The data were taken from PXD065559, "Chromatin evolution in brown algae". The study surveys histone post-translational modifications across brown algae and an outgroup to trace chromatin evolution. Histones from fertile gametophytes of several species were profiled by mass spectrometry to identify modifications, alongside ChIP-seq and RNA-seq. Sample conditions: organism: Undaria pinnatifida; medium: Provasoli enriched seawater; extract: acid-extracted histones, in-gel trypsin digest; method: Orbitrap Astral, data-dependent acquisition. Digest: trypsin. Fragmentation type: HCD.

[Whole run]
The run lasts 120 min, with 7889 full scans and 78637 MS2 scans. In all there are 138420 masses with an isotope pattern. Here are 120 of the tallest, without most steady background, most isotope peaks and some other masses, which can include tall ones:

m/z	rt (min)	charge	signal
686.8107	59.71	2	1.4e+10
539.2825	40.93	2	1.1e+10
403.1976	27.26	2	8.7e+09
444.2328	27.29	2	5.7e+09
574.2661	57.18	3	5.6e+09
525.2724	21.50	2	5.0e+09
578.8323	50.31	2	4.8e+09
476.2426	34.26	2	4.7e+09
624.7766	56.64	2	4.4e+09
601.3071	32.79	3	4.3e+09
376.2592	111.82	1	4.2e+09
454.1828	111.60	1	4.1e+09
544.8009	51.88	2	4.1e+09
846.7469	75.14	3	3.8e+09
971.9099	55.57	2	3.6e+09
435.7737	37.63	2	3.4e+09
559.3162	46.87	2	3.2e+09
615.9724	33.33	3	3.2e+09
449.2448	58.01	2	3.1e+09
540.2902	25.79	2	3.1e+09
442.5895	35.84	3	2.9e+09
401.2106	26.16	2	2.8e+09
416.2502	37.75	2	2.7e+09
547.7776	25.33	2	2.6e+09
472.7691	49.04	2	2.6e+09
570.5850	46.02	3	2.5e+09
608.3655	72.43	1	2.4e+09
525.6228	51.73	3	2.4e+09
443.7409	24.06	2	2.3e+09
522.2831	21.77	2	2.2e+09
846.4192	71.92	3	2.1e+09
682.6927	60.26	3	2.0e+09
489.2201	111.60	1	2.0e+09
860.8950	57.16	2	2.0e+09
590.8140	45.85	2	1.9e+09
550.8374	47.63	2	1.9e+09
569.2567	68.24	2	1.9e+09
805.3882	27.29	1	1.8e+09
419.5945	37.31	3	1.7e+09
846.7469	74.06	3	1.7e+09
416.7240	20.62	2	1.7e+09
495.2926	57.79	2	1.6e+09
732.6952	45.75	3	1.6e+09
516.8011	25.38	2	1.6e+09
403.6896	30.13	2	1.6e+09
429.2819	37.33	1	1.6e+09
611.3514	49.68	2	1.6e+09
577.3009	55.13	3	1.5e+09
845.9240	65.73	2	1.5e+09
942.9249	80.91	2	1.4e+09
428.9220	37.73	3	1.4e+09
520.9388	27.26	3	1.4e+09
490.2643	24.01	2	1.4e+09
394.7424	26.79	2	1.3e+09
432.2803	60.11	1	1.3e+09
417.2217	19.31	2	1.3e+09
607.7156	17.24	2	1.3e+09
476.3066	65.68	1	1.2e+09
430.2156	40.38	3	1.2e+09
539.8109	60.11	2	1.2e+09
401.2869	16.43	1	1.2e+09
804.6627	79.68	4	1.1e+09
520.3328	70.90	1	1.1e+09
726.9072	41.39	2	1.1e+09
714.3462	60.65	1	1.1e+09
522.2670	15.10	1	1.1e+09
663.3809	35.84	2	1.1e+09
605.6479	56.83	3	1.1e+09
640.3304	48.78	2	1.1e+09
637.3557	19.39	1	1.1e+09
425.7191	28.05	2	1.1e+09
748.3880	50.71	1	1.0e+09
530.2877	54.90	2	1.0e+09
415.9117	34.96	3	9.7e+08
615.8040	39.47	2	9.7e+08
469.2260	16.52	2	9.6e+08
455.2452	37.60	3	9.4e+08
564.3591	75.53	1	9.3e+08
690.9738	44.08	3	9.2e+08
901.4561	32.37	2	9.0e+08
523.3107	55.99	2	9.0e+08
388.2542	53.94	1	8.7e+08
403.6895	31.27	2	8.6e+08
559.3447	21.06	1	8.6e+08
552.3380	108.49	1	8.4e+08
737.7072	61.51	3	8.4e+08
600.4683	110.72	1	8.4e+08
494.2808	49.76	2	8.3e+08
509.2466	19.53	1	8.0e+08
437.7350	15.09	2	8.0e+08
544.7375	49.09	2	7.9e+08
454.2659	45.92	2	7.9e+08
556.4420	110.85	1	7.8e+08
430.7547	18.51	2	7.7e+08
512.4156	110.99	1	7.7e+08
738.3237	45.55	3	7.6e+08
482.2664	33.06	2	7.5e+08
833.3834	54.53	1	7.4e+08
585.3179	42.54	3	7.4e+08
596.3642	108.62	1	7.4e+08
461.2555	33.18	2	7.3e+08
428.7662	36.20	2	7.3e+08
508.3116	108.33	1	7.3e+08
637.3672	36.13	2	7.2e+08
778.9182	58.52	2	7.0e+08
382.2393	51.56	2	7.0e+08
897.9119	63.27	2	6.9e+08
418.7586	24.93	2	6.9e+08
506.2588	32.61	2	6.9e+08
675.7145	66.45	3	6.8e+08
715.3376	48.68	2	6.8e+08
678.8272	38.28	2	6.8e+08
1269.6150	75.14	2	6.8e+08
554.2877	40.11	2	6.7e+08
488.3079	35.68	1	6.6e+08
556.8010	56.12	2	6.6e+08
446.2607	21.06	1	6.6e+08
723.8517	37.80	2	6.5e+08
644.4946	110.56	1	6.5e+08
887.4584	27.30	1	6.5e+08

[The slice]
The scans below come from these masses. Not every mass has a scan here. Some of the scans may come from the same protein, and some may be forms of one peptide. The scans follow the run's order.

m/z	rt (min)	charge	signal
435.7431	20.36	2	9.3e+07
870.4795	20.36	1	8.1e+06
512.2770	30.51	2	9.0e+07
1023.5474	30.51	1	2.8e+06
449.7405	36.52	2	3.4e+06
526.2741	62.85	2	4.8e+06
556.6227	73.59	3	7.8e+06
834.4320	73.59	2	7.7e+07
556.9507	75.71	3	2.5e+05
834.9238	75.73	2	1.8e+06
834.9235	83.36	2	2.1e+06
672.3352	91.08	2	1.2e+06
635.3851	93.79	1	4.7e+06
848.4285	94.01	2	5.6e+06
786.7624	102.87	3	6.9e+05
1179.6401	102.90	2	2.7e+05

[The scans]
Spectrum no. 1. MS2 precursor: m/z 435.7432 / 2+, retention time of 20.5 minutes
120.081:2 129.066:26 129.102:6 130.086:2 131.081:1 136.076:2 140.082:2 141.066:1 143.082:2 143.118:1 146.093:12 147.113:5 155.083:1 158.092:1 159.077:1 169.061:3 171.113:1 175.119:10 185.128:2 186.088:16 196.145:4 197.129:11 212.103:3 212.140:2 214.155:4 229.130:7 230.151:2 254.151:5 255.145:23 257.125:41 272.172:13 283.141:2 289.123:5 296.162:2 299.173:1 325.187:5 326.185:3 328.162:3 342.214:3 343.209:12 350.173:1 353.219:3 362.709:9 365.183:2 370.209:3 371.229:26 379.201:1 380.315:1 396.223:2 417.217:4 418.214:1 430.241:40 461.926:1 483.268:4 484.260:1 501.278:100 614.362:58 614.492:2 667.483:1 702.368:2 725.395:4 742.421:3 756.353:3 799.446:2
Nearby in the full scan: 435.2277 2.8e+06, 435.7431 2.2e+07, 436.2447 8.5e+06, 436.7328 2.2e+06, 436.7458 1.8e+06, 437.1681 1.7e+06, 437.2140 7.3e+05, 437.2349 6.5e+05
Assignment: AGQIASAPR
How sure: 99%
Fragment assignments:
129.066: b2
131.081: internal-AS-CO
141.066: internal-AS-H2O
158.092: y1-NH3
159.077: internal-AS
175.119: y1
185.128: internal-IA
186.088: internal-GQ
229.130: a3
255.145: y2-NH3
257.125: b3
272.172: y2
299.173: y6-NH3++
326.185: y3-NH3
342.214: a4
343.209: y3
362.709: y7-H2O++
370.209: b4
430.241: y4
483.268: y5-H2O
501.278: y5
614.362: y6
725.395: y7-NH3
742.421: y7
799.446: y8

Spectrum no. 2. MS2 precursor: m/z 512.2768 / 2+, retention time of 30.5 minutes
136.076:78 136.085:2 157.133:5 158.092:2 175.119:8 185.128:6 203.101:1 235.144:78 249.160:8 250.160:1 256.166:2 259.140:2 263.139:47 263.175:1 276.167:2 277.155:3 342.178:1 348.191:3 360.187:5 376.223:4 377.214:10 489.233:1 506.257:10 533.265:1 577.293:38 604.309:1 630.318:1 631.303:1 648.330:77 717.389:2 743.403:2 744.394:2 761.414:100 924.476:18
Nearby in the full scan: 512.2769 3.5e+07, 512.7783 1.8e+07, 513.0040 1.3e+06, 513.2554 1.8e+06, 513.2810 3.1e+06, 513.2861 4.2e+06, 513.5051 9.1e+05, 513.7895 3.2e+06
Assignment: VYLAAETTR
How sure: 99%
Fragment assignments:
136.076: imm Y
157.133: internal-LA-CO
158.092: y1-NH3
175.119: y1
185.128: internal-LA
203.101: internal-TT
235.144: a2
249.160: internal-YL-CO
256.166: internal-LAA
259.140: y2-NH3
263.139: b2
276.167: y2
277.155: internal-YL
348.191: internal-YLA
360.187: y3-NH3
376.223: b3
377.214: y3
489.233: y4-NH3
506.257: y4
577.293: y5
630.318: y6-H2O
631.303: y6-NH3
648.330: y6
743.403: y7-H2O
744.394: y7-NH3
761.414: y7
924.476: y8

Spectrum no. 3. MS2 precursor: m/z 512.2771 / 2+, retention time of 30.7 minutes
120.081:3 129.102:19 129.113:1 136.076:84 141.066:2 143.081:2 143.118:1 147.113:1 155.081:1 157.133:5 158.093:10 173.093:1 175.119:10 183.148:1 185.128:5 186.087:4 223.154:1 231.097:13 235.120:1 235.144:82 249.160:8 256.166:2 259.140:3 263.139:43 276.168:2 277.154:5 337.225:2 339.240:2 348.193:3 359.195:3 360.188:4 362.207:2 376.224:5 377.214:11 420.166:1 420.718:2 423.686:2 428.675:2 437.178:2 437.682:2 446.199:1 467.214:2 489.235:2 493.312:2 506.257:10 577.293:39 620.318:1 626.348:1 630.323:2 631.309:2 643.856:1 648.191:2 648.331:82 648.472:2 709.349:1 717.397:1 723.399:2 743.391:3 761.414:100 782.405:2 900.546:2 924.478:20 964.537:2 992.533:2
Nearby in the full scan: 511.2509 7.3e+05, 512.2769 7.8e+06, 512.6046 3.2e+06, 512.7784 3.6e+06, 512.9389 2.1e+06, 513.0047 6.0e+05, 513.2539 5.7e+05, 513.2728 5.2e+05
Same precursor as scan 2 and at about the same time. Shared peaks include scan 2's y1, y2, y3, y4, y5, y6, y7 and y8.
Assignment: VYLAAETTR
How sure: 99%
Fragment assignments:
129.113: imm R
136.076: imm Y
143.081: internal-AA
157.133: internal-LA-CO
158.093: y1-NH3
175.119: y1
185.128: internal-LA
231.097: internal-ET
235.144: a2
249.160: internal-YL-CO
256.166: internal-LAA
259.140: y2-NH3
263.139: b2
276.168: y2
277.154: internal-YL
348.193: internal-YLA
360.188: y3-NH3
376.224: b3
377.214: y3
489.235: y4-NH3
506.257: y4
577.293: y5
630.323: y6-H2O
631.309: y6-NH3
648.331: y6
761.414: y7
924.478: y8

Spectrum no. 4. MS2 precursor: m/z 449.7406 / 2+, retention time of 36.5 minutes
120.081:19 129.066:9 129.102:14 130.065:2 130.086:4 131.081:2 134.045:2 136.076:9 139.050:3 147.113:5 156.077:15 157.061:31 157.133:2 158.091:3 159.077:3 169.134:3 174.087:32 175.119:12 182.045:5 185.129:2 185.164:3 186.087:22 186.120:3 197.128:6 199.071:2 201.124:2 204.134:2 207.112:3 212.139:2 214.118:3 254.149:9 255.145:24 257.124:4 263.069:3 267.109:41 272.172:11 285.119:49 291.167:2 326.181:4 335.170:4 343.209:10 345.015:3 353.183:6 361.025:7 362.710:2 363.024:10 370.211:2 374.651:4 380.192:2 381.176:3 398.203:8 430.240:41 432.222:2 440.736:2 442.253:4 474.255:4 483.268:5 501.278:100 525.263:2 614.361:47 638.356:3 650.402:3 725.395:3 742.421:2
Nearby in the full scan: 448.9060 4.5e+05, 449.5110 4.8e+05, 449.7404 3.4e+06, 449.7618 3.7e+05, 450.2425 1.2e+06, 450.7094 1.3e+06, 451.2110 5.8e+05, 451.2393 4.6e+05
Compared with scan 1, the neutral mass is about 27.99 Da heavier. Recurring here: that scan's y1, y2, y3, y4, y5, y6 and y7. Shifted by that mass: scan 1's b2 to 157.061, b3 to 285.119, b4 to 398.203.
Assignment: (+27.99)-AGQIASAPR
How sure: 80%
Fragment assignments:
129.066: a2
131.081: internal-AS-CO
139.050: b2-H2O
157.061: b2
157.133: internal-IA-CO
158.091: y1-NH3
159.077: internal-AS
175.119: y1
185.129: internal-IA
186.087: internal-GQ
207.112: y4-NH3++
255.145: y2-NH3
257.124: a3
267.109: b3-H2O
272.172: y2
285.119: b3
326.181: y3-NH3
343.209: y3
362.710: y7-H2O++
370.211: a4
380.192: b4-H2O
381.176: b4-NH3
398.203: b4
430.240: y4
440.736: precursor-H2O++
483.268: y5-H2O
501.278: y5
614.361: y6
725.395: y7-NH3
742.421: y7

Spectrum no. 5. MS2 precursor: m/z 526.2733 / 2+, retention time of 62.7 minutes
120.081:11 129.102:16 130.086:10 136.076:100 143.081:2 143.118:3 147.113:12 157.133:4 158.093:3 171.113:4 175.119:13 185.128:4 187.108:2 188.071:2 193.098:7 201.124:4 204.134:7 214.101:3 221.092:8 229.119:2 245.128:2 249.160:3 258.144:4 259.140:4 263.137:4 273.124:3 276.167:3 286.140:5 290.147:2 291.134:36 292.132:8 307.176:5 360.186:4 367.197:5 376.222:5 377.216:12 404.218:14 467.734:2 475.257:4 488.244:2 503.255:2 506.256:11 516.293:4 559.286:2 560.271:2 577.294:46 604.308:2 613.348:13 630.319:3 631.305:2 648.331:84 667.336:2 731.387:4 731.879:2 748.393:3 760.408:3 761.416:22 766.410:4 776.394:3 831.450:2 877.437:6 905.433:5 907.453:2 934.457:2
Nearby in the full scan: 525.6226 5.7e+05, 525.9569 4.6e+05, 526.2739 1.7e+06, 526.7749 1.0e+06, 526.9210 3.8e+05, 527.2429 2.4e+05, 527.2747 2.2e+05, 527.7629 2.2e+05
Compared with scan 3, this peptide measures about 27.99 Da heavier. Shared peaks include that scan's y1, y2, y3, y4, y5, y6 and y7. Moved by the same mass: that scan's b2 to 291.134, b3 to 404.218.
Assignment: (+27.99)-VYLAAETTR
How sure: 90%
Fragment assignments:
136.076: imm Y
143.081: internal-AA
157.133: internal-LA-CO
158.093: y1-NH3
175.119: y1
185.128: internal-LA
259.140: y2-NH3
263.137: a2
273.124: b2-H2O
276.167: y2
291.134: b2
360.186: y3-NH3
376.222: a3
377.216: y3
404.218: b3
475.257: b4
488.244: y4-H2O
506.256: y4
559.286: y5-H2O
560.271: y5-NH3
577.294: y5
630.319: y6-H2O
631.305: y6-NH3
648.331: y6
761.416: y7
877.437: b8
907.453: y8-NH3

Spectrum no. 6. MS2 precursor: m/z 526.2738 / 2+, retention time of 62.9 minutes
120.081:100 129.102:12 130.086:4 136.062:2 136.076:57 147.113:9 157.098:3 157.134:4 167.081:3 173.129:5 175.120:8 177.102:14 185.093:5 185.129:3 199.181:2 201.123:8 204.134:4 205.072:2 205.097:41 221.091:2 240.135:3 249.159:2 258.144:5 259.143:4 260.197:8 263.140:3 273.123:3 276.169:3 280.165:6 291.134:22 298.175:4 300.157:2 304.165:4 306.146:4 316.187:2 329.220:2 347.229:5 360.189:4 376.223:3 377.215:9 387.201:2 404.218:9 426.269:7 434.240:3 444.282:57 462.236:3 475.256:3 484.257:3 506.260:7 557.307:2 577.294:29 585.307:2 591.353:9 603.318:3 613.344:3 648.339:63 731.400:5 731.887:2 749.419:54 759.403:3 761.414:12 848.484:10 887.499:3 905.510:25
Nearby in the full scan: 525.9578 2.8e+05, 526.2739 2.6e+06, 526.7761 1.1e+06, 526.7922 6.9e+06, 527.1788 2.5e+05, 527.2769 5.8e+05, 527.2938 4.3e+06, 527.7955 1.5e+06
Same precursor as scan 5 and at about the same time. The peaks in common include that scan's b4, y1, y2, y3, y4, y5, y6 and y7.
Assignment: (+27.99)-VYLAAETTR
How sure: 85%
Fragment assignments:
136.076: imm Y
175.120: y1
259.143: y2-NH3
263.140: a2
273.123: b2-H2O
276.169: y2
291.134: b2
360.189: y3-NH3
376.223: a3
377.215: y3
404.218: b3
475.256: b4
506.260: y4
577.294: y5
648.339: y6
761.414: y7

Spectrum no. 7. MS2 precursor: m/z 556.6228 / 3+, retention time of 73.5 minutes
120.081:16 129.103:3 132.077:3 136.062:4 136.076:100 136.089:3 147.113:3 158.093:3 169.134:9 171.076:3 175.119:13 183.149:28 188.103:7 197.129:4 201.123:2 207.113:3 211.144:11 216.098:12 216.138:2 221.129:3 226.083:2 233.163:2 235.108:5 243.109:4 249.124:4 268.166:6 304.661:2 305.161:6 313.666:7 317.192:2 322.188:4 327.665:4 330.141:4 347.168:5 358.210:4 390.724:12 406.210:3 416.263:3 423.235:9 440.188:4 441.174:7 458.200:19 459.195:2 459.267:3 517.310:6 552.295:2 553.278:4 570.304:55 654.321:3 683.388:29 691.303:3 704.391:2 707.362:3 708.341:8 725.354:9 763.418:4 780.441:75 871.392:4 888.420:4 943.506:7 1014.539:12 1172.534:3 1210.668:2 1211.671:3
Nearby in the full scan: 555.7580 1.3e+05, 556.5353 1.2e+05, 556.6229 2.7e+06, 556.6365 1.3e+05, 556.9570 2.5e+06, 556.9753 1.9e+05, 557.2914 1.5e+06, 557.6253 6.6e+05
Assignment: NTNQPVAYPIFTFR
How sure: 99%
Fragment assignments:
120.081: imm F
136.076: imm Y
158.093: y1-NH3
169.134: internal-PV-CO
175.119: y1
183.149: internal-PI-CO
188.103: a2
197.129: internal-PV
207.113: internal-AY-CO
211.144: internal-PI
216.098: b2
221.129: internal-FT-CO
235.108: internal-AY
243.109: internal-NQ
249.124: internal-FT
268.166: internal-PVA
305.161: y2-NH3
322.188: y2
330.141: b3
358.210: internal-PIF
390.724: y6++
406.210: y3-NH3
423.235: y3
440.188: b4-H2O
441.174: b4-NH3
458.200: b4
552.295: y4-H2O
553.278: y4-NH3
570.304: y4
654.321: b6
683.388: y5
725.354: b7
763.418: y6-NH3
780.441: y6
871.392: b8-NH3
888.420: b8
943.506: y7
1014.539: y8
1210.668: y10
1211.671: y10 M+1

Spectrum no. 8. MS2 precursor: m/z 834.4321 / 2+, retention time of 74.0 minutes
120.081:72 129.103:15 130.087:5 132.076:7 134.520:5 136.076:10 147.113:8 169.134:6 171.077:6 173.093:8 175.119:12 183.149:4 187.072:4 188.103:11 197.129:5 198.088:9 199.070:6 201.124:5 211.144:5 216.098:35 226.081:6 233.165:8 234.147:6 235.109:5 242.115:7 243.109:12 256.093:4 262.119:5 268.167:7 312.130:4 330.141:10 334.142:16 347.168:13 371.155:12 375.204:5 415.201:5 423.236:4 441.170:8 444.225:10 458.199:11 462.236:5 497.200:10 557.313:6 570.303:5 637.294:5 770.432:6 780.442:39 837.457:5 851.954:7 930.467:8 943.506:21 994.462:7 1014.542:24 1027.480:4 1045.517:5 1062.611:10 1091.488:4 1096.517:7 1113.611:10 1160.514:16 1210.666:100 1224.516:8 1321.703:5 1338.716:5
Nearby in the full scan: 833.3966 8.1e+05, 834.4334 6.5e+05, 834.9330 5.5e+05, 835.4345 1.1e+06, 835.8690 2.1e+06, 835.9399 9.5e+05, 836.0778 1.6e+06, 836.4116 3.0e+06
The same neutral mass as scan 7, at another charge. The peaks in common include scan 7's b4, y1, y3, y4, y6, y7, y8 and y10.
Assignment: NTNQPVAYPIFTFR
How sure: 99%
Fragment assignments:
120.081: imm F
136.076: imm Y
169.134: internal-PV-CO
175.119: y1
183.149: internal-PI-CO
188.103: a2
197.129: internal-PV
198.088: b2-H2O
199.070: b2-NH3
211.144: internal-PI
216.098: b2
235.109: internal-AY
243.109: internal-NQ
268.167: internal-PVA
312.130: b3-H2O
330.141: b3
423.236: y3
441.170: b4-NH3
458.199: b4
557.313: y9++
570.303: y4
637.294: b6-NH3
780.442: y6
943.506: y7
1014.542: y8
1113.611: y9
1210.666: y10
1321.703: y11-NH3
1338.716: y11

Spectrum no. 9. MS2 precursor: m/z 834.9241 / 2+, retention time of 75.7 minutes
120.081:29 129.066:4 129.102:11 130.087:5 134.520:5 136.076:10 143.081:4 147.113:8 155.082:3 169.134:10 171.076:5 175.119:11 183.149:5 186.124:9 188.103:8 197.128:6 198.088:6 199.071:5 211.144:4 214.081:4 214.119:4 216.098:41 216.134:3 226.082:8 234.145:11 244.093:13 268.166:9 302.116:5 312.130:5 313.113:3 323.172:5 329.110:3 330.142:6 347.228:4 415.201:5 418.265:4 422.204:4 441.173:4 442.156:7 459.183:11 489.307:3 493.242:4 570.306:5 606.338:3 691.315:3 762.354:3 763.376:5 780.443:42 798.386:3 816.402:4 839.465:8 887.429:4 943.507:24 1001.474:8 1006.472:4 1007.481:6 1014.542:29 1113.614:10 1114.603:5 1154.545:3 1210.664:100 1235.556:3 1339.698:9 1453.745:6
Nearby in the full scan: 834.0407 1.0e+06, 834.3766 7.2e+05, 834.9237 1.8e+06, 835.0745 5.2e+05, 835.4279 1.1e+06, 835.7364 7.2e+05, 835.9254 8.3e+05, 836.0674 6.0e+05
Relative to scan 8, this peptide measures about 0.98 Da heavier. Recurring here: scan 8's b3, y1, y4, y6, y7, y8, y9 and y10. Moved by the same mass: scan 8's b4 to 459.183, y11 to 1339.698.
Assignment: NTNQ(+0.98)PVAYPIFTFR
How sure: 99%
Fragment assignments:
120.081: imm F
136.076: imm Y
169.134: internal-PV-CO
175.119: y1
183.149: internal-PI-CO
188.103: a2
197.128: internal-PV
198.088: b2-H2O
199.071: b2-NH3
211.144: internal-PI
216.098: b2
244.093: internal-NQ(+0.98)
268.166: internal-PVA
312.130: b3-H2O
313.113: b3-NH3
330.142: b3
441.173: b4-H2O
442.156: b4-NH3
459.183: b4
570.306: y4
780.443: y6
943.507: y7
1014.542: y8
1113.614: y9
1210.664: y10
1339.698: y11
1453.745: y12

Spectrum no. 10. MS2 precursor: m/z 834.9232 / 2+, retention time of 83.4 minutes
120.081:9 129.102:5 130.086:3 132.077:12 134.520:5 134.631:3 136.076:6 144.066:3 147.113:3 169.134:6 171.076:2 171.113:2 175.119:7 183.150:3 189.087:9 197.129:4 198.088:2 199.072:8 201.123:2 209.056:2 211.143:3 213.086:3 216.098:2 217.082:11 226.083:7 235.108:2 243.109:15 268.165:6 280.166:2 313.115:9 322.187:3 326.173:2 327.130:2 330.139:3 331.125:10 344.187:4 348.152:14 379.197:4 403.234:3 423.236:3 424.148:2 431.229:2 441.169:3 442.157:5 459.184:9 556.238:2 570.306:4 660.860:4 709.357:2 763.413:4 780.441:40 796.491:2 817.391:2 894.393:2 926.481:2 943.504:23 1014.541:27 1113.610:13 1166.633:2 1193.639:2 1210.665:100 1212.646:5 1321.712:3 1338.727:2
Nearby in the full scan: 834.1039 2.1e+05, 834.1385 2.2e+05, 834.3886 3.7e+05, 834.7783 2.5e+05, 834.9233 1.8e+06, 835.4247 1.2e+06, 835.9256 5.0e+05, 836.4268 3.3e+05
Same precursor as scan 9, but 8 min later. A modification may sit on another residue here, which would move the fragments between the two sites. Recurring here: that scan's b4, y1, y4, y6, y7, y8, y9 and y10.
Assignment: NTN(+0.98)QPVAYPIFTFR
How sure: 70%
Alternatives: N(+0.98)TNQPVAYPIFTFR, 30%
The site of the modification is ambiguous.
Fragment assignments, assuming the first:
120.081: imm F
136.076: imm Y
169.134: internal-PV-CO
171.113: internal-VA
175.119: y1
183.150: internal-PI-CO
189.087: internal-TN(+0.98)-CO
197.129: internal-PV
198.088: b2-H2O
199.072: b2-NH3
211.143: internal-PI
216.098: b2
217.082: internal-TN(+0.98)
235.108: internal-AY
268.165: internal-PVA
313.115: b3-H2O
322.187: y2
331.125: b3
423.236: y3
431.229: internal-PVAY
441.169: b4-H2O
442.157: b4-NH3
459.184: b4
556.238: b5
570.306: y4
660.860: y11-H2O++
763.413: y6-NH3
780.441: y6
926.481: y7-NH3
943.504: y7
1014.541: y8
1113.610: y9
1193.639: y10-NH3
1210.665: y10
1338.727: y11

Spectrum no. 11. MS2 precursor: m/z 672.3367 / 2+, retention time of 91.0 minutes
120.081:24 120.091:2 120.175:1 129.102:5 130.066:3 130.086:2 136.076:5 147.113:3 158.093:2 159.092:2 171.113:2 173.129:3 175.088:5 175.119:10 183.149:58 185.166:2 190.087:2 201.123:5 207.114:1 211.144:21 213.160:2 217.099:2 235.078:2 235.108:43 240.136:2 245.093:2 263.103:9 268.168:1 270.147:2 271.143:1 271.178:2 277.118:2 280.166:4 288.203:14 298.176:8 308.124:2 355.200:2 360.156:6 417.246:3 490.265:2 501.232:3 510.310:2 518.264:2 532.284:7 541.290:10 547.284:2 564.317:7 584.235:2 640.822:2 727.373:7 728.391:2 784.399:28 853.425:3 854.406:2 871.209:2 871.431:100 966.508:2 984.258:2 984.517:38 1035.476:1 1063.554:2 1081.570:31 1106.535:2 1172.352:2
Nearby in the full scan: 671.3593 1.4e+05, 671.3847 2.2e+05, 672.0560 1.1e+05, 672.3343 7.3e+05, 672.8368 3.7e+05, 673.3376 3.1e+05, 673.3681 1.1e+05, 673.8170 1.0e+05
Assignment: DFPLSGYFELR
How sure: 99%
Fragment assignments:
120.081: imm F
136.076: imm Y
158.093: y1-NH3
173.129: internal-LS-CO
175.119: y1
183.149: internal-PL-CO
201.123: internal-LS
211.144: internal-PL
235.108: a2
245.093: b2-H2O
263.103: b2
271.178: y2-NH3
277.118: internal-FE
280.166: internal-PLS-H2O
288.203: y2
298.176: internal-PLS
308.124: internal-SGY
355.200: internal-PLSG
360.156: b3
417.246: y3
518.264: internal-PLSGY
532.284: y9-H2O++
541.290: y9++
547.284: y4-NH3
564.317: y4
727.373: y5
784.399: y6
853.425: y7-H2O
854.406: y7-NH3
871.431: y7
966.508: y8-H2O
984.517: y8
1063.554: y9-H2O
1081.570: y9

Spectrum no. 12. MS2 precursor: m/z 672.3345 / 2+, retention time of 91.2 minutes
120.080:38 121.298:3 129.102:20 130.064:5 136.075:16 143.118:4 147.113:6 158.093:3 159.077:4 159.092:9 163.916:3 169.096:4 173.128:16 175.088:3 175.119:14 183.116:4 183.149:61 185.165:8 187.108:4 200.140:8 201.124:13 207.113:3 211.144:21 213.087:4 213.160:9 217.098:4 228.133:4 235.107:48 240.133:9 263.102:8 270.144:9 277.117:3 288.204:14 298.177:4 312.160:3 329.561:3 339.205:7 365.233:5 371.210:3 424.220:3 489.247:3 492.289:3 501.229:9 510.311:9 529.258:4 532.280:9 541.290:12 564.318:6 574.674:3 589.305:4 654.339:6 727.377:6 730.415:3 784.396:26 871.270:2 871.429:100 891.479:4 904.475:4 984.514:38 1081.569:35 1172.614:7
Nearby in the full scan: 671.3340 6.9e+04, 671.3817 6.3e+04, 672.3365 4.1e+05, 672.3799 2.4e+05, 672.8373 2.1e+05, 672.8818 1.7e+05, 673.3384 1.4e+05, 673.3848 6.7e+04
The same precursor as scan 11 and at about the same time. Recurring here: scan 11's y2, y4, y5, y6, y7, y8, y9 and y9++.
Assignment: DFPLSGYFELR
How sure: 99%
Fragment assignments:
120.080: imm F
136.075: imm Y
158.093: y1-NH3
173.128: internal-LS-CO
175.119: y1
183.149: internal-PL-CO
201.124: internal-LS
211.144: internal-PL
235.107: a2
263.102: b2
277.117: internal-FE
288.204: y2
298.177: internal-PLS
532.280: y9-H2O++
541.290: y9++
564.318: y4
727.377: y5
784.396: y6
871.429: y7
984.514: y8
1081.569: y9

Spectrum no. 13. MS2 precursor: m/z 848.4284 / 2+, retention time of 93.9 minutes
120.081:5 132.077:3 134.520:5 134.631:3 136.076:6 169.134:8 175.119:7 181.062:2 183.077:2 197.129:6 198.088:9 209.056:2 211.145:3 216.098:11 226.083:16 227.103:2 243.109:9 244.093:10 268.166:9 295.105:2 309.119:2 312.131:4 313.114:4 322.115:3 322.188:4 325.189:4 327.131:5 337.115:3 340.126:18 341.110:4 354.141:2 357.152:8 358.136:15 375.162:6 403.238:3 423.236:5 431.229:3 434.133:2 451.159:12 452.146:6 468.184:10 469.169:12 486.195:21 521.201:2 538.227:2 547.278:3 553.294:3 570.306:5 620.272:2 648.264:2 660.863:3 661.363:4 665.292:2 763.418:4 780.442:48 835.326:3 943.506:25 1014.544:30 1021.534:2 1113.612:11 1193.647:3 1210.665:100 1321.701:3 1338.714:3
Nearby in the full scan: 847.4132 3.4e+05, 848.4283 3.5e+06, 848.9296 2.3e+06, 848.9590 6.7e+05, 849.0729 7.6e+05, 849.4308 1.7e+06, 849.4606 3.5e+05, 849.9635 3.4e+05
Against scan 8, this peptide measures about 27.99 Da heavier. Recurring here: that scan's y3, y4, y6, y7, y8, y9, y10 and y11. Shifted by that mass: that scan's b2 to 244.093, b3 to 358.136, b4 to 486.195.
Assignment: (+27.99)-NTNQPVAYPIFTFR
How sure: 80%
Alternatives: NT(+27.99)NQPVAYPIFTFR, 10%
The site of the modification is ambiguous.
Fragment assignments, assuming the first:
120.081: imm F
136.076: imm Y
169.134: internal-PV-CO
175.119: y1
197.129: internal-PV
211.145: internal-PI
216.098: a2
226.083: b2-H2O
243.109: internal-NQ
244.093: b2
268.166: internal-PVA
322.188: y2
325.189: internal-QPV
340.126: b3-H2O
341.110: b3-NH3
358.136: b3
423.236: y3
431.229: internal-PVAY
468.184: b4-H2O
469.169: b4-NH3
486.195: b4
570.306: y4
660.863: y11-H2O++
661.363: y11-H2O++ M+1
665.292: b6-NH3
763.418: y6-NH3
780.442: y6
943.506: y7
1014.544: y8
1113.612: y9
1193.647: y10-NH3
1210.665: y10
1321.701: y11-NH3
1338.714: y11

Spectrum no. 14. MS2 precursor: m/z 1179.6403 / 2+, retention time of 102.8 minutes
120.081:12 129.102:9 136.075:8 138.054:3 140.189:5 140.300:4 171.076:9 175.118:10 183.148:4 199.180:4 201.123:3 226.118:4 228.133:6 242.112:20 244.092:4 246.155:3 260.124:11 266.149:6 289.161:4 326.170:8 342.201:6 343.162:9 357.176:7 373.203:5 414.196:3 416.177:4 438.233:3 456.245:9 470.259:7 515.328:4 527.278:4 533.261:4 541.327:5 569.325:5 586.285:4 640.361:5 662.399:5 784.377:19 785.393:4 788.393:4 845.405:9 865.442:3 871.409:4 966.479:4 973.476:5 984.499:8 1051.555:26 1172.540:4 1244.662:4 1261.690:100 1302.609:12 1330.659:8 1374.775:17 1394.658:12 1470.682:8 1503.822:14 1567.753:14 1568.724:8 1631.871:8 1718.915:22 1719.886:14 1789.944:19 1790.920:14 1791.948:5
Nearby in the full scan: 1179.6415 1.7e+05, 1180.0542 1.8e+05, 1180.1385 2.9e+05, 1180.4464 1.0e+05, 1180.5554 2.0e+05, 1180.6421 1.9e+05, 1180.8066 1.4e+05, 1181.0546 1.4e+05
Assignment: LLDAGVASQEIPLPYEFIINR
How sure: 50%
Alternatives: LLDAGVASQEIPLPYEFLINR, 50%
The sequence fits with Ile and with Leu.
Fragment assignments, assuming the first:
120.081: imm F
136.075: imm Y
175.118: y1
199.180: a2
228.133: internal-IN
244.092: internal-DAG
289.161: y2
342.201: b3
343.162: internal-DAGV
357.176: internal-LDAG
416.177: internal-ASQE
470.259: b5
515.328: y4
569.325: b6
640.361: b7
662.399: y5
966.479: b10-H2O
984.499: b10
1051.555: y8
1244.662: y10-NH3
1261.690: y10
1374.775: y11
1503.822: y12
1631.871: y13
1718.915: y14
1789.944: y15

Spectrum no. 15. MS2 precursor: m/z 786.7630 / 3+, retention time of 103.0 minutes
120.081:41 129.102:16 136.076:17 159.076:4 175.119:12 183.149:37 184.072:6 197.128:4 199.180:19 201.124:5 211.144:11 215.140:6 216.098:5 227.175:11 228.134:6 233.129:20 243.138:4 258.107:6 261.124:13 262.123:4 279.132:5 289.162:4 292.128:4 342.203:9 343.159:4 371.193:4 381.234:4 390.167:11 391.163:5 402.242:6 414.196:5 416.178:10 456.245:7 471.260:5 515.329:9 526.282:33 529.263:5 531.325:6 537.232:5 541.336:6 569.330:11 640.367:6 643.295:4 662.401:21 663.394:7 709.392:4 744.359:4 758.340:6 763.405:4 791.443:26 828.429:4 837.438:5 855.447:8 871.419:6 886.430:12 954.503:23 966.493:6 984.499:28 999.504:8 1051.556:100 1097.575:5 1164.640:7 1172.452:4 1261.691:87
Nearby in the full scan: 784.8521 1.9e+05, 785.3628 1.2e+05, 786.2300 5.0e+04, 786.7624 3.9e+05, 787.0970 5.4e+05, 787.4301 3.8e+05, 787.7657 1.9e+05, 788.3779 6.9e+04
Assignment: LLDAGVASQEIPLPYEFIINR
How sure: 50%
Alternatives: LLDAGVASQEIPLPYEFLINR, 50%
The sequence fits with Ile and with Leu.
Fragment assignments, assuming the first:
120.081: imm F
136.076: imm Y
159.076: internal-AS
175.119: y1
183.149: internal-IP-CO
199.180: a2
211.144: internal-IP
216.098: internal-SQ
227.175: b2
228.134: internal-IN
233.129: internal-PY-CO
258.107: internal-QE
261.124: internal-PY
289.162: y2
342.203: b3
343.159: internal-DAGV
371.193: internal-QEI
390.167: internal-PYE
402.242: y3
416.178: internal-ASQE
471.260: internal-PLPY
515.329: y4
526.282: y8++
537.232: internal-PYEF
541.336: a6
569.330: b6
640.367: b7
662.401: y5
709.392: b8-H2O
763.405: internal-PYEFII
791.443: y6
837.438: b9-H2O
954.503: y7
966.493: b10-H2O
984.499: b10
1051.556: y8
1097.575: b11
1164.640: y9
1261.691: y10

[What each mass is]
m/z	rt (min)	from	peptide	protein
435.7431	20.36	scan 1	AGQIASAPR	psaC
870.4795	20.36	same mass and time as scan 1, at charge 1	AGQIASAPR	psaC
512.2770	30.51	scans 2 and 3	VYLAAETTR	psaC
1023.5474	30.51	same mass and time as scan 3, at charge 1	VYLAAETTR	psaC
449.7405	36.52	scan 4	(+27.99)-AGQIASAPR (uncertain)	psaC, if the peptide is right
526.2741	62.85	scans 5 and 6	(+27.99)-VYLAAETTR	psaC
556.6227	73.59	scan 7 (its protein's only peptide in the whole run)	NTNQPVAYPIFTFR	psbF (rests on one peptide)
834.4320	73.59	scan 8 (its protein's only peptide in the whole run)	NTNQPVAYPIFTFR	psbF (rests on one peptide)
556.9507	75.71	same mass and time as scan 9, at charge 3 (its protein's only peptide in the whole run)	NTNQ(+0.98)PVAYPIFTFR	psbF (rests on one peptide)
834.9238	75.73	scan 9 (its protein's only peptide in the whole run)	NTNQ(+0.98)PVAYPIFTFR	psbF (rests on one peptide)
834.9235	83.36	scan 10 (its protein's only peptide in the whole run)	NTN(+0.98)QPVAYPIFTFR (site uncertain)	psbF (rests on one peptide)
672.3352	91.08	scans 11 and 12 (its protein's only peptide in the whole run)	DFPLSGYFELR	nad9 (rests on one peptide)
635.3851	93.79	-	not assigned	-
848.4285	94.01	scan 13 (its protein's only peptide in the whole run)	(+27.99)-NTNQPVAYPIFTFR (site uncertain)	psbF (rests on one peptide)
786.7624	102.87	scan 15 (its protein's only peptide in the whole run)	LLDAGVASQEIPLPYEFIINR (I or L uncertain)	psaA (rests on one peptide)
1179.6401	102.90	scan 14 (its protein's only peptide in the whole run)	LLDAGVASQEIPLPYEFIINR (I or L uncertain)	psaA (rests on one peptide)

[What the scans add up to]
- Scans 1, 2, 3, 5 and 6: 2 peptides of Photosystem I iron-sulfur center (psaC, A0A0R6MC08, Undaria pinnatifida). These scans cover residues 36-44 and 67-75 of its 81 residues. Scan 4 may belong here too.